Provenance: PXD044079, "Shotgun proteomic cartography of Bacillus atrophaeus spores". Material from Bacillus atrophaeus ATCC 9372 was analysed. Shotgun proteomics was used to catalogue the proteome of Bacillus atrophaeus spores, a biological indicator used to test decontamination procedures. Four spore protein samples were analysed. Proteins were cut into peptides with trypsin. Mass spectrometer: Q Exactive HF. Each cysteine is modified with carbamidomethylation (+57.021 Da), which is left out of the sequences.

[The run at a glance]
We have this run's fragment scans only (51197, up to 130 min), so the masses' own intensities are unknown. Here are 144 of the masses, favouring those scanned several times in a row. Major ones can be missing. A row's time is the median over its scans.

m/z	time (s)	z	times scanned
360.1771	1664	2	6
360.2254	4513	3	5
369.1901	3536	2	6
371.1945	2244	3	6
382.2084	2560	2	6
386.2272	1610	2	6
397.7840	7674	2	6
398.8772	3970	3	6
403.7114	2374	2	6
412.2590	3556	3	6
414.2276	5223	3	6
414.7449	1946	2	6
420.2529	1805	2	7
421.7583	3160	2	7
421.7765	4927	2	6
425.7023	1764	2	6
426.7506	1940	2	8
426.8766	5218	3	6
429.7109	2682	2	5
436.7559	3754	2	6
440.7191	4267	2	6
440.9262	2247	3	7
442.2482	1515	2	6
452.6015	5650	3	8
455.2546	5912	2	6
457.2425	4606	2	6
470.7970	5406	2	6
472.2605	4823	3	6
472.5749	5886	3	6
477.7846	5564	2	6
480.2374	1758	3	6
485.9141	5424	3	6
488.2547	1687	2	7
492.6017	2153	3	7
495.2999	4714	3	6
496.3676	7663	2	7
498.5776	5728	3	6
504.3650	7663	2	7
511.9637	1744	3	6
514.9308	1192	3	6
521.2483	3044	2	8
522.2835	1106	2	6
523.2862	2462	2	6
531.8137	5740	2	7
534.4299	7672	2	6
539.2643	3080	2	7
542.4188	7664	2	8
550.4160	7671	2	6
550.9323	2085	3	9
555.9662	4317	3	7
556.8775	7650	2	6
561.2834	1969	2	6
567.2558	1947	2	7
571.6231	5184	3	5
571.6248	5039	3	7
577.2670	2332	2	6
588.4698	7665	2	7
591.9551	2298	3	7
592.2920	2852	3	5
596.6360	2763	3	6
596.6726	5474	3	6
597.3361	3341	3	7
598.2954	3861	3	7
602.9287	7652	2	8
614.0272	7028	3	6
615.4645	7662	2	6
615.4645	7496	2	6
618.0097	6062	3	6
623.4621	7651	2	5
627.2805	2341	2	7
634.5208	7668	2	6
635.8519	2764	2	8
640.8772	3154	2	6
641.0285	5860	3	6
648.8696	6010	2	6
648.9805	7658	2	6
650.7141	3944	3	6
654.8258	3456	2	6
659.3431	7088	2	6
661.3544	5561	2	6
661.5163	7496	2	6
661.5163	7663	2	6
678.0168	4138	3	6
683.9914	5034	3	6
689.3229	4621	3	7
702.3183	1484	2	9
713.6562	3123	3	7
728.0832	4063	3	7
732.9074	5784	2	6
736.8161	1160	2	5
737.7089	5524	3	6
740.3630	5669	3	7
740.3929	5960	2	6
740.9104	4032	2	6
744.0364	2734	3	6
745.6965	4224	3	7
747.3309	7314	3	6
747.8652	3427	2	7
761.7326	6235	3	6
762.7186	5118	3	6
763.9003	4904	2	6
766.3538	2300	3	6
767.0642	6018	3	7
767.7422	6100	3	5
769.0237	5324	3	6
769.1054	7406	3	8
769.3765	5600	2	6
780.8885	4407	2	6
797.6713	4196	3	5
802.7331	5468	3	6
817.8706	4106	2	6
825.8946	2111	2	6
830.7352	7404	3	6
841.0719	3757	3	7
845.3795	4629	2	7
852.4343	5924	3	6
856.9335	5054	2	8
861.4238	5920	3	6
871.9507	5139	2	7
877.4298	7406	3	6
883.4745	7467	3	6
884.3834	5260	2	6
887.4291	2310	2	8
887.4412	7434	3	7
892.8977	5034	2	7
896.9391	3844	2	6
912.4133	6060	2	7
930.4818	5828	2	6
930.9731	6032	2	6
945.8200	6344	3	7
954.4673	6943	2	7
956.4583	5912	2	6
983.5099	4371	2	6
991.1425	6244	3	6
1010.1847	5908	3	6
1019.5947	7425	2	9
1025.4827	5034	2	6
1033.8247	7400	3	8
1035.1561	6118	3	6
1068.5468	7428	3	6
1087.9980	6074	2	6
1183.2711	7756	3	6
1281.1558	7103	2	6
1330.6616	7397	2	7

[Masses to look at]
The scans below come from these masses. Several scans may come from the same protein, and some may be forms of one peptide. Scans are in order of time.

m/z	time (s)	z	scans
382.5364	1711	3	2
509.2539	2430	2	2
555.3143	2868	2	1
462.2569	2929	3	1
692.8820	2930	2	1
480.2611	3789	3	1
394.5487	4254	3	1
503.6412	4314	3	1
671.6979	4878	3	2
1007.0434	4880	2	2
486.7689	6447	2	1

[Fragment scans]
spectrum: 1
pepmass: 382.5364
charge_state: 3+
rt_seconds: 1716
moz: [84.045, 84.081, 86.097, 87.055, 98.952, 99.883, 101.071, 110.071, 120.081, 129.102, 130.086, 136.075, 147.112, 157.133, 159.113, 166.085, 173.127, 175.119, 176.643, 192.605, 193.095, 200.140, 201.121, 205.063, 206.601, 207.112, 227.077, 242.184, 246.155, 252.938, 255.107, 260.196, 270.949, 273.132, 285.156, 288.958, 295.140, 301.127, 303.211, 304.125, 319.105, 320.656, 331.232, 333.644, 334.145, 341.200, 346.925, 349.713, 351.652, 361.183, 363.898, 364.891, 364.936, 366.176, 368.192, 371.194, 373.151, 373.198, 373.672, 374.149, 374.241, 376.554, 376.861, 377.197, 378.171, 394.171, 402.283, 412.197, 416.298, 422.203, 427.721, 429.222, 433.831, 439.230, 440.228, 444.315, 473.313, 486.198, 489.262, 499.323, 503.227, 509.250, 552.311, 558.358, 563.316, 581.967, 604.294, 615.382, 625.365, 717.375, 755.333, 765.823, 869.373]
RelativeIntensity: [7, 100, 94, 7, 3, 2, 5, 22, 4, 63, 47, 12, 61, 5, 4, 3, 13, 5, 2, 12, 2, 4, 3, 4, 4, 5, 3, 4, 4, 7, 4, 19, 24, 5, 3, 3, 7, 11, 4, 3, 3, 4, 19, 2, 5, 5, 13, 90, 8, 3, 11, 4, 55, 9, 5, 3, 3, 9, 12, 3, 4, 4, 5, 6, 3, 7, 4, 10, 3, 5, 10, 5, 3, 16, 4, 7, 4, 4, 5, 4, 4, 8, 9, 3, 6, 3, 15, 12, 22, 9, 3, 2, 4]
Rank 1: KYHLDDNLK - 0.99
Protein: Bacteriocin-associated integral membrane protein (BATR1942_20270, A0ABM5M486)
Annotated peaks:
* 84.081 = Imm-K-NH3
* 86.097 = Imm-L/I
* 87.055 = Imm-N
* 110.071 = Imm-H
* 129.102 = y1-H2O
* 130.086 = y1-NH3
* 136.075 = Imm-Y
* 147.112 = y1
* 206.601 = b3-NH3 2+
* 242.184 = y2-H2O
* 260.196 = y2
* 320.656 = b5-NH3 2+
* 366.176 = internal HLD
* 374.241 = y3
* 376.861 = precursor-NH3 3+
* 377.197 = precursor-NH3 3+ isotope
* 378.171 = b6-NH3 2+
* 412.197 = b3-NH3
* 427.721 = y7 2+
* 429.222 = b3
* 489.262 = y4
* 509.250 = y8 2+
* 604.294 = y5
* 717.375 = y6
* 755.333 = b6-NH3
* 869.373 = b7-NH3
Likely co-fragmented peptide: M[+15.9949]GNLAIK, 2+, precursor 381.71. Ions: b2 205.063, b3 319.105, y3 331.232, y4 444.315, b5 503.227, y5 558.358, y6 615.382

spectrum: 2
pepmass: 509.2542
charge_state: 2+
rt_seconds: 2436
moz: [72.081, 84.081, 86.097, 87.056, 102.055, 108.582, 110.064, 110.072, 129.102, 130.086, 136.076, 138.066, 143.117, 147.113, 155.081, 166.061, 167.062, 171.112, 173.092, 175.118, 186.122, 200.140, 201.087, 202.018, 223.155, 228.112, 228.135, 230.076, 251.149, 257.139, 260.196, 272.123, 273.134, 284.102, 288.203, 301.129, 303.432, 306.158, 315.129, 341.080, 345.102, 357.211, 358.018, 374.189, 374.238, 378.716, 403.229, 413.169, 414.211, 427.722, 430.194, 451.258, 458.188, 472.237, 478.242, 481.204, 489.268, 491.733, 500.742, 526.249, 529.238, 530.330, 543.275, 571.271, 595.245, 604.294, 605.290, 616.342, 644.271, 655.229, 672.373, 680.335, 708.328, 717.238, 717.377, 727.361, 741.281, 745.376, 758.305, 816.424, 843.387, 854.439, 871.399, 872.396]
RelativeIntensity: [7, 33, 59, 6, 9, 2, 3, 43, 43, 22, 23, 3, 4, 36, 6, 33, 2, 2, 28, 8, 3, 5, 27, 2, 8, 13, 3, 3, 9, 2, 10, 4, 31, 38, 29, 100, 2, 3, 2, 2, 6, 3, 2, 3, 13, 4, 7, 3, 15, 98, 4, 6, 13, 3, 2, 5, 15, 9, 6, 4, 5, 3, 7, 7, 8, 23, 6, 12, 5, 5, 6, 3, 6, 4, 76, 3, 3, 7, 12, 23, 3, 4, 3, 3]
Relative to scan 1, the neutral mass is about 128.09 Da lighter. Recurring here: scan 1's y1, y2, y3, y4, y5, y6 and y7 2+. Shifted by that mass: scan 1's b3 to 301.129 (b2 here).
Rank 1: YHLDDNLK - 0.99
Protein: Bacteriocin-associated integral membrane protein (BATR1942_20270, A0ABM5M486)
Annotated peaks:
* 84.081 = Imm-K-NH3
* 86.097 = Imm-L/I
* 87.056 = Imm-N
* 110.072 = Imm-H
* 129.102 = y1-H2O
* 130.086 = y1-NH3
* 136.076 = Imm-Y
* 147.113 = y1
* 200.140 = internal NL-CO
* 223.155 = internal HL-CO
* 228.135 = internal NL
* 230.076 = internal DN
* 251.149 = internal HL
* 260.196 = y2
* 273.134 = a2
* 301.129 = b2
* 345.102 = internal DDN
* 357.211 = y3-NH3
* 374.238 = y3
* 414.211 = b3
* 427.722 = y7 2+
* 458.188 = internal LDDN
* 472.237 = y4-NH3
* 481.204 = internal HLDD
* 489.268 = y4
* 500.742 = precursor-NH3 2+
* 529.238 = b4
* 604.294 = y5
* 644.271 = b5
* 717.377 = y6
* 741.281 = b6-NH3
* 758.305 = b6
* 854.439 = y7
* 871.399 = b7

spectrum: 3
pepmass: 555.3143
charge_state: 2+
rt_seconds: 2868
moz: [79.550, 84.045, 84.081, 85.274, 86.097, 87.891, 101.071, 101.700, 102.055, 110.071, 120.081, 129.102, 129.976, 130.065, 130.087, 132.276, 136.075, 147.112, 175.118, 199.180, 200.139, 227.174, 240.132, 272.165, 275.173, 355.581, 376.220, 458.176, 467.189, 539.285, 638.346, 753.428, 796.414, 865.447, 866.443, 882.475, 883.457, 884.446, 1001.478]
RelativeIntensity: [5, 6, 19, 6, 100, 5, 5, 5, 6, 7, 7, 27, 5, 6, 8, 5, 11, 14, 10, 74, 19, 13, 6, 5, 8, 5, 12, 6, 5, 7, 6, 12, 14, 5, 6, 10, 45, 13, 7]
Rank 1: LISGTVYTQK - 0.99
Protein: Acetyltransferase (BATR1942_15270, A0ABM5M1F9)
Annotated peaks:
* 84.045 = Imm-Q-NH3
* 84.081 = Imm-K-NH3
* 86.097 = Imm-L/I
* 101.071 = Imm-Q
* 129.102 = y1-H2O
* 130.087 = y1-NH3
* 136.075 = Imm-Y
* 147.112 = y1
* 199.180 = a2
* 227.174 = b2
* 275.173 = y2
* 376.220 = y3
* 539.285 = y4
* 638.346 = y5
* 796.414 = y7
* 865.447 = y8-H2O
* 883.457 = y8

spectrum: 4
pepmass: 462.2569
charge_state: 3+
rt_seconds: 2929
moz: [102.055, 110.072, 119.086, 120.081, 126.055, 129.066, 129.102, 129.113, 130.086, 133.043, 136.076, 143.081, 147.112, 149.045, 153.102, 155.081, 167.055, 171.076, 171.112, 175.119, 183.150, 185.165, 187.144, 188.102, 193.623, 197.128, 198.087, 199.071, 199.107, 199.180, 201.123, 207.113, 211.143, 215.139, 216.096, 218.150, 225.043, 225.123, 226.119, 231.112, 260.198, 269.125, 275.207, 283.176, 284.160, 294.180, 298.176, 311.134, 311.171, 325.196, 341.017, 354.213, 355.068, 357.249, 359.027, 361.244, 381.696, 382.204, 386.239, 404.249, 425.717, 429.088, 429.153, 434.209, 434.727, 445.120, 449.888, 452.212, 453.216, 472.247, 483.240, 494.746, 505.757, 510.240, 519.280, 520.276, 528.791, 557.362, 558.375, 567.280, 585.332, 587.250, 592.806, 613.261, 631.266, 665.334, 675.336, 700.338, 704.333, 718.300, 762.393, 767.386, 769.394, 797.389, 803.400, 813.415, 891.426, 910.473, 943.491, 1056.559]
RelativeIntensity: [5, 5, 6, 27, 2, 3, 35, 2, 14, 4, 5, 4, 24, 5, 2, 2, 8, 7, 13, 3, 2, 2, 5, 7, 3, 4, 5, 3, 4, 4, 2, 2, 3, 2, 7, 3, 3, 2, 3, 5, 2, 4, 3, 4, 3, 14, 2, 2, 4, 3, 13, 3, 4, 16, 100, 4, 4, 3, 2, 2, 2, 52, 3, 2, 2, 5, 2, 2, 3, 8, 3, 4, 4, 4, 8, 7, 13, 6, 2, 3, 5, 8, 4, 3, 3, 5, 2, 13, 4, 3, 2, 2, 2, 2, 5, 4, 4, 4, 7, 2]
Rank 1: NTILGNGSRDPLK - 0.99
Protein: Bacteriocin-associated integral membrane protein (BATR1942_20270, A0ABM5M486)
Annotated peaks:
* 129.102 = y1-H2O
* 129.113 = Imm-R
* 130.086 = y1-NH3
* 147.112 = y1
* 188.102 = a2
* 198.087 = b2-H2O
* 199.071 = b2-NH3
* 216.096 = b2
* 260.198 = y2
* 311.171 = b3-H2O
* 357.249 = y3
* 434.727 = y8-H2O 2+
* 472.247 = y9 2+
* 505.757 = b10-H2O 2+
* 520.276 = y10-NH3 2+
* 528.791 = y10 2+
* 585.332 = y11 2+
* 943.491 = y9
* 1056.559 = y10

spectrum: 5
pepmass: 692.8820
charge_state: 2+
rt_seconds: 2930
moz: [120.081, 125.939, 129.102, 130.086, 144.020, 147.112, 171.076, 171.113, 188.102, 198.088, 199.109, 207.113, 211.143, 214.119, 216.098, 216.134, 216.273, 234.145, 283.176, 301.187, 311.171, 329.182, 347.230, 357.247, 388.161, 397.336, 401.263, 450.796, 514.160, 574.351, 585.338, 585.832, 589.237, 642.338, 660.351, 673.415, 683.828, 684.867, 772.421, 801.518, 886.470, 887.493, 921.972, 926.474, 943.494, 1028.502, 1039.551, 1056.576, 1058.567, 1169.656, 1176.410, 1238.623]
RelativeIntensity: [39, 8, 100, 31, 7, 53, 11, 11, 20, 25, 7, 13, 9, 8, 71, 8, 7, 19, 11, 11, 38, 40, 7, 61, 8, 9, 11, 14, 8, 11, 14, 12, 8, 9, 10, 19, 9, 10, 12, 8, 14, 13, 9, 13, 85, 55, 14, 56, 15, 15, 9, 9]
The same neutral mass as scan 4, at another charge and at about the same time. Recurring here: scan 4's b2, y1, y3, y9, y10 and y11 2+.
Rank 1: NTILGNGSRDPLK - 0.99
Protein: Bacteriocin-associated integral membrane protein (BATR1942_20270, A0ABM5M486)
Annotated peaks:
* 129.102 = y1-H2O
* 130.086 = y1-NH3
* 147.112 = y1
* 171.113 = internal LG
* 188.102 = a2
* 198.088 = b2-H2O
* 211.143 = internal PL
* 216.098 = b2
* 301.187 = a3
* 311.171 = b3-H2O
* 329.182 = b3
* 357.247 = y3
* 585.338 = y11 2+
* 772.421 = y7
* 886.470 = y8
* 926.474 = y9-NH3
* 943.494 = y9
* 1028.502 = b10
* 1039.551 = y10-NH3
* 1056.576 = y10
* 1169.656 = y11

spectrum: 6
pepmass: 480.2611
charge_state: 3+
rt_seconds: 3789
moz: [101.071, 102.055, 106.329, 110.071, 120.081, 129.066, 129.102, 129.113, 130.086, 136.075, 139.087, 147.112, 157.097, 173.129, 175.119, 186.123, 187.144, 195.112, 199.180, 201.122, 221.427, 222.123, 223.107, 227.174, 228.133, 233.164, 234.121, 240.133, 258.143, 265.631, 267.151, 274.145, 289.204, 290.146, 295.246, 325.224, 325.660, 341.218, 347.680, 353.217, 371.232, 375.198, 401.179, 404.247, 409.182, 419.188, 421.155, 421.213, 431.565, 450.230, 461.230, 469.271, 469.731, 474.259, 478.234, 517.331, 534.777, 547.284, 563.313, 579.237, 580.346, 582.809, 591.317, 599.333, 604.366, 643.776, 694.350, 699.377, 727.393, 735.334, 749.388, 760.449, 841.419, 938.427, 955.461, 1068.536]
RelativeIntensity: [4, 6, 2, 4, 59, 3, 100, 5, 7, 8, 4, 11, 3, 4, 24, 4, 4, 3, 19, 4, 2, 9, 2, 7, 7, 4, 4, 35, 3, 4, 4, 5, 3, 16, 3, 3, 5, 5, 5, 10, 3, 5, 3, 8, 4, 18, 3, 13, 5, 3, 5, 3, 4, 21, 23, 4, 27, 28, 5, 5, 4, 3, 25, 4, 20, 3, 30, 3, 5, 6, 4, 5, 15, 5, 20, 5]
Rank 1: EKIINFFKEDR - 0.99
Protein: Bacteriocin-associated integral membrane protein (BATR1942_20270, A0ABM5M486)
Annotated peaks:
* 102.055 = a1
* 120.081 = Imm-F
* 129.113 = Imm-R
* 175.119 = y1
* 199.180 = internal II-CO
* 227.174 = internal II
* 228.133 = internal IN
* 240.133 = b2-H2O
* 258.143 = b2
* 265.631 = y4-NH3 2+
* 274.145 = y4 2+
* 290.146 = y2
* 341.218 = internal IIN
* 347.680 = y5 2+
* 353.217 = b3-H2O
* 371.232 = b3
* 401.179 = y3-H2O
* 419.188 = y3
* 421.213 = y6 2+
* 474.259 = precursor-H2O 3+
* 478.234 = y7 2+
* 534.777 = y8 2+
* 547.284 = y4
* 580.346 = b5-H2O
* 582.809 = y9-NH3 2+
* 591.317 = y9 2+
* 694.350 = y5
* 841.419 = y6
* 938.427 = y7-NH3
* 955.461 = y7
* 1068.536 = y8
Likely co-fragmented peptide: GKYDDVGVSITGVK, 3+, precursor 479.92. Ions: y1 147.112, b2 186.123, y4 404.247, y5 517.331, b5 579.237, y6 604.366, b7 735.334

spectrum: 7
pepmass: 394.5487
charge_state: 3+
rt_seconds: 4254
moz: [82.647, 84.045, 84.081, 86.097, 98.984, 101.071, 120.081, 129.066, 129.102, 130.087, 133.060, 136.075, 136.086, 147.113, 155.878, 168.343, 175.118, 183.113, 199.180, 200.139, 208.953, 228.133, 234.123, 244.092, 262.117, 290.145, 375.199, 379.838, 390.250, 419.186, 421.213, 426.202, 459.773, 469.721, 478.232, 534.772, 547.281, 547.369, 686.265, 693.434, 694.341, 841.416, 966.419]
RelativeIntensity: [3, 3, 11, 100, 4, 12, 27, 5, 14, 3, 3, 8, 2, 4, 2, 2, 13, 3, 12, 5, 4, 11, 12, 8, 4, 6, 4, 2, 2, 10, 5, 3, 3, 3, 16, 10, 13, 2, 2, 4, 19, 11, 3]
Relative to scan 6, this peptide measures about 257.14 Da lighter. Shared peaks include scan 6's y2, y3, y4, y5, y6, y6 2+, y7 2+ and y8 2+.
Rank 1: IINFFKEDR - 0.99
Protein: Bacteriocin-associated integral membrane protein (BATR1942_20270, A0ABM5M486)
Annotated peaks:
* 84.045 = Imm-E-H2O
* 84.081 = Imm-K-NH3
* 86.097 = Imm-L/I
* 120.081 = Imm-F
* 175.118 = y1
* 199.180 = a2
* 200.139 = internal IN-CO
* 228.133 = internal IN
* 234.123 = internal NF-CO
* 262.117 = internal NF
* 290.145 = y2
* 375.199 = internal INF
* 419.186 = y3
* 421.213 = y6 2+
* 469.721 = y7-NH3 2+
* 478.232 = y7 2+
* 534.772 = y8 2+
* 547.281 = y4
* 694.341 = y5
* 841.416 = y6

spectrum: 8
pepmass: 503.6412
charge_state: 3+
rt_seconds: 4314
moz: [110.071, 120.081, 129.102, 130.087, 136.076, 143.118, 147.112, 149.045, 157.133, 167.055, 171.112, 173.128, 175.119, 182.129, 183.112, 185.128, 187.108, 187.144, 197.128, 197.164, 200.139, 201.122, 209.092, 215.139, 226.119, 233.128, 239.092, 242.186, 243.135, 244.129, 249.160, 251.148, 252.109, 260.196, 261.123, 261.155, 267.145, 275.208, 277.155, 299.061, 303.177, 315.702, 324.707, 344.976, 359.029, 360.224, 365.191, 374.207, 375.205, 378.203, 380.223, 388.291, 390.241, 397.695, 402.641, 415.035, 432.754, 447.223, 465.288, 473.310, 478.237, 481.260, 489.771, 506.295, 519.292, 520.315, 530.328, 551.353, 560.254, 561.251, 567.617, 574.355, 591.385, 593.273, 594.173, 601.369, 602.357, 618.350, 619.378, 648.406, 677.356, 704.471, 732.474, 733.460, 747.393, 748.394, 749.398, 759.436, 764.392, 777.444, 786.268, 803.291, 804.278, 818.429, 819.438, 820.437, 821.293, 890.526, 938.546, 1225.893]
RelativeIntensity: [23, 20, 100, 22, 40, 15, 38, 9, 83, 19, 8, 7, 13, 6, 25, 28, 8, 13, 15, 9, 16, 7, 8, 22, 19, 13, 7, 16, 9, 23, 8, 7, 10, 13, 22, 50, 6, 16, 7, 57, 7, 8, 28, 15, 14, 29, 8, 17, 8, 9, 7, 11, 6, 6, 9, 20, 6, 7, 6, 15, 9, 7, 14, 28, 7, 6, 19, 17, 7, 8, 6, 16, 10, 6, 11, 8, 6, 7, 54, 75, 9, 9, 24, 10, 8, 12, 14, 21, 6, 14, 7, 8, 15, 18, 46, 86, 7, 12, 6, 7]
Rank 1: KTLYILEPYLKK - 0.98
Protein: Bacteriocin-associated integral membrane protein (BATR1942_20270, A0ABM5M486)
Annotated peaks:
* 129.102 = y1-H2O
* 130.087 = y1-NH3
* 136.076 = Imm-Y
* 147.112 = y1
* 275.208 = y2
* 324.707 = y5 2+
* 374.207 = internal PYL
* 378.203 = internal TLY
* 380.223 = y6-H2O 2+
* 388.291 = y3
* 390.241 = internal LYI
* 506.295 = b4
* 551.353 = y4
* 591.385 = a5
* 601.369 = b5-H2O
* 602.357 = b5-NH3
* 619.378 = b5
* 648.406 = y5
* 759.436 = y6-H2O
* 777.444 = y6
* 890.526 = y7

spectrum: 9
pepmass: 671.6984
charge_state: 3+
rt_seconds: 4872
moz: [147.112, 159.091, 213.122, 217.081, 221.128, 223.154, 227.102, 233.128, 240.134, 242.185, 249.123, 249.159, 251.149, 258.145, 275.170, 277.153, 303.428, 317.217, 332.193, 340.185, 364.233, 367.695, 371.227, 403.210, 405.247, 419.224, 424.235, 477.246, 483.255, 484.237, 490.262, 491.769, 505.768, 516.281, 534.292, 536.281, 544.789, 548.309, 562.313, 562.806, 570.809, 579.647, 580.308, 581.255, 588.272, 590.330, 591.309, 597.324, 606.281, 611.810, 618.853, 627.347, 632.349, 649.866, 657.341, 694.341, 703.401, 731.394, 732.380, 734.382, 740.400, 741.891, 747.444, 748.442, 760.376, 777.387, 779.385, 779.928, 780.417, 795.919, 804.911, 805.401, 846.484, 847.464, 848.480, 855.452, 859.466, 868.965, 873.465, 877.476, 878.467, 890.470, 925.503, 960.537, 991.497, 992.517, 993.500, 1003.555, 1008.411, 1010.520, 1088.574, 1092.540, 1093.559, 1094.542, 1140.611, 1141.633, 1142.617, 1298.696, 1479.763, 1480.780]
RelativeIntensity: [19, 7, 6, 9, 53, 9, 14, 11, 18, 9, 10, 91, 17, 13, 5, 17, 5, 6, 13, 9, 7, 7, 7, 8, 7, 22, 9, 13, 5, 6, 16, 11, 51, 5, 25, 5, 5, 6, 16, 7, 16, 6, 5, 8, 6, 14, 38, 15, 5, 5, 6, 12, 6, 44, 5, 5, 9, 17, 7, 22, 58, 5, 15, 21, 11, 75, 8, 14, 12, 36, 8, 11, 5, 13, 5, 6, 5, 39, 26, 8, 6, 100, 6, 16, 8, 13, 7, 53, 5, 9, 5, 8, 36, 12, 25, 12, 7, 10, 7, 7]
Rank 1: YLKEPEIHIIWTASGQK - 0.99
Protein: Bacteriocin-associated integral membrane protein (BATR1942_20270, A0ABM5M486)
Annotated peaks:
* 147.112 = y1
* 159.091 = Imm-W
* 223.154 = internal IH-CO
* 227.102 = internal EP
* 242.185 = internal LK
* 249.159 = a2
* 251.149 = internal IH
* 258.145 = y2-NH3
* 275.170 = y2
* 277.153 = b2
* 332.193 = y3
* 340.185 = internal PEI
* 364.233 = internal IHI
* 371.227 = internal LKE
* 405.247 = b3
* 419.224 = y4
* 477.246 = internal PEIH
* 484.237 = internal KEPE
* 490.262 = y5
* 505.768 = b8 2+
* 516.281 = b4-H2O
* 534.292 = b4
* 562.313 = b9 2+
* 570.809 = y10 2+
* 579.647 = y15 3+
* 590.330 = internal PEIHI
* 591.309 = y6
* 618.853 = b10 2+
* 627.347 = y11 2+
* 731.394 = y13-H2O 2+
* 740.400 = y13 2+
* 760.376 = b6
* 777.387 = y7
* 795.919 = y14-H2O 2+
* 804.911 = y14 2+
* 855.452 = b7-H2O
* 868.965 = y15 2+
* 873.465 = b7
* 890.470 = y8
* 925.503 = y16 2+
* 992.517 = b8-H2O
* 993.500 = b8-NH3
* 1003.555 = y9
* 1010.520 = b8
* 1140.611 = y10

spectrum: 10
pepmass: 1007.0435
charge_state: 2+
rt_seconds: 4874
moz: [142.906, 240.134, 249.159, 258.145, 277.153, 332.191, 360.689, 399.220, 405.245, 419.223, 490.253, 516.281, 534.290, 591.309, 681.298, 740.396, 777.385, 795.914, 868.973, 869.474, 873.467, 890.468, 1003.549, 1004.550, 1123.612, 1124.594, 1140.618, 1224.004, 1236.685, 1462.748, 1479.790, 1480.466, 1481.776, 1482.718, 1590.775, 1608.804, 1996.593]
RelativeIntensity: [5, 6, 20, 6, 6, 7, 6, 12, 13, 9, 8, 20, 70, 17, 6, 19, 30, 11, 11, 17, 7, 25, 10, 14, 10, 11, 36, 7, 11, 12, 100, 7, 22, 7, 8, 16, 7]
The same neutral mass as scan 9, in a different charge state and at about the same time. Shared peaks include that scan's y5, y6, y7, y8, y9, y10, y13 2+ and y15 2+.
Rank 1: YLKEPEIHIIWTASGQK - 0.99
Protein: Bacteriocin-associated integral membrane protein (BATR1942_20270, A0ABM5M486)
Annotated peaks:
* 249.159 = a2
* 258.145 = y2-NH3
* 277.153 = b2
* 332.191 = y3
* 405.245 = b3
* 419.223 = y4
* 490.253 = y5
* 516.281 = b4-H2O
* 534.290 = b4
* 591.309 = y6
* 740.396 = y13 2+
* 777.385 = y7
* 795.914 = y14-H2O 2+
* 868.973 = y15 2+
* 869.474 = y15 2+ isotope
* 873.467 = b7
* 890.468 = y8
* 1003.549 = y9
* 1123.612 = b9
* 1140.618 = y10
* 1236.685 = b10
* 1462.748 = y13-NH3
* 1479.790 = y13

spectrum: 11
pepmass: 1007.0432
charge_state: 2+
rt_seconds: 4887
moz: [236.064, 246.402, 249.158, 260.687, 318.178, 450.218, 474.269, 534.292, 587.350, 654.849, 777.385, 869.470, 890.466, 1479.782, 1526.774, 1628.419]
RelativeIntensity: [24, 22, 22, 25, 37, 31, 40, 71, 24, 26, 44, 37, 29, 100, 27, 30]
Same precursor as scan 10 and at about the same time. Shared peaks include that scan's b4, y7, y8 and y13.
Rank 1: YLKEPEIHIIWTASGQK - 0.60
Protein: Bacteriocin-associated integral membrane protein (BATR1942_20270, A0ABM5M486), if the peptide is right
Annotated peaks:
* 249.158 = a2
* 534.292 = b4
* 777.385 = y7
* 890.466 = y8
* 1479.782 = y13

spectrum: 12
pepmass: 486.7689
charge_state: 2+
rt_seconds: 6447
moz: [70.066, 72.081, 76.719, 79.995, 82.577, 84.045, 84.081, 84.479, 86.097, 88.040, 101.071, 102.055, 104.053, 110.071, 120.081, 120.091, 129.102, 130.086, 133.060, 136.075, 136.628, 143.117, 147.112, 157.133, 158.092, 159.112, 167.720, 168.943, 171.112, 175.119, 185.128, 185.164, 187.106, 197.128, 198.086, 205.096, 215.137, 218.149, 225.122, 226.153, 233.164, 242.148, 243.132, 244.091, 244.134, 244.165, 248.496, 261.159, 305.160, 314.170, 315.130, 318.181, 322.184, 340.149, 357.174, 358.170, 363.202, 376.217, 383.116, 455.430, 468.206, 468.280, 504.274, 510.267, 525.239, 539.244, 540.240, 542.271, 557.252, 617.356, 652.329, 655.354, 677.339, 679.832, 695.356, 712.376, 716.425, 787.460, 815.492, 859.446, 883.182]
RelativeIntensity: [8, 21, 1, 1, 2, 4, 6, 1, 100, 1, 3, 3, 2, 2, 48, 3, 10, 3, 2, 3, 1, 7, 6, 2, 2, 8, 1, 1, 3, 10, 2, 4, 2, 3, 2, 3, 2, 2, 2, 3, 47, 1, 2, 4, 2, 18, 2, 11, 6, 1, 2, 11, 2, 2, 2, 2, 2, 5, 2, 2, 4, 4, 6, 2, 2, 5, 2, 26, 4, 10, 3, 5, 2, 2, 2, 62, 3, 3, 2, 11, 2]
Rank 1: LFGIGYFR - 0.99
Protein: Bacteriocin-associated integral membrane protein (BATR1942_20270, A0ABM5M486)
Annotated peaks:
* 86.097 = Imm-L/I
* 120.081 = Imm-F
* 136.075 = Imm-Y
* 143.117 = internal GI-CO
* 158.092 = y1-NH3
* 171.112 = internal GI
* 175.119 = y1
* 205.096 = internal FG
* 233.164 = a2
* 261.159 = b2
* 305.160 = y2-NH3
* 318.181 = b3
* 322.184 = y2
* 525.239 = y4-NH3
* 542.271 = y4
* 655.354 = y5
* 695.356 = y6-NH3
* 712.376 = y6
* 859.446 = y7
Likely co-fragmented peptide: ELDQALAVIQSAAK, 3+, precursor 486.27. Ions: y1 147.112, y2 218.149, b2 243.132, y4 376.217, y5 504.274, b5 557.252, y6 617.356, y7 716.425, y8 787.460

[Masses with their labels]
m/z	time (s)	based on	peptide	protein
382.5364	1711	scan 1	KYHLDDNLK	Bacteriocin-associated integral membrane protein (A0ABM5M486)
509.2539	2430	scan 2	YHLDDNLK	Bacteriocin-associated integral membrane protein (A0ABM5M486)
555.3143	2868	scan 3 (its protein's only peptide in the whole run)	LISGTVYTQK	Acetyltransferase (A0ABM5M1F9) (rests on one peptide)
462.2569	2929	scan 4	NTILGNGSRDPLK	Bacteriocin-associated integral membrane protein (A0ABM5M486)
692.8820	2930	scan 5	NTILGNGSRDPLK	Bacteriocin-associated integral membrane protein (A0ABM5M486)
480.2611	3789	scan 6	EKIINFFKEDR	Bacteriocin-associated integral membrane protein (A0ABM5M486)
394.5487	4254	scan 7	IINFFKEDR	Bacteriocin-associated integral membrane protein (A0ABM5M486)
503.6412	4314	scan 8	KTLYILEPYLKK	Bacteriocin-associated integral membrane protein (A0ABM5M486)
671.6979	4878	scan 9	YLKEPEIHIIWTASGQK	Bacteriocin-associated integral membrane protein (A0ABM5M486)
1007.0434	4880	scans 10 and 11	YLKEPEIHIIWTASGQK	Bacteriocin-associated integral membrane protein (A0ABM5M486)
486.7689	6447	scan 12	LFGIGYFR	Bacteriocin-associated integral membrane protein (A0ABM5M486)

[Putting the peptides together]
- Scans 1, 2, 4, 5, 6, 7, 8, 9, 10 and 12: 8 peptides of Bacteriocin-associated integral membrane protein (BATR1942_20270, A0ABM5M486). These scans cover residues 483-493, 512-528, 563-575, 585-604 and 662-669 of its 735 residues. Scan 11 may belong here too.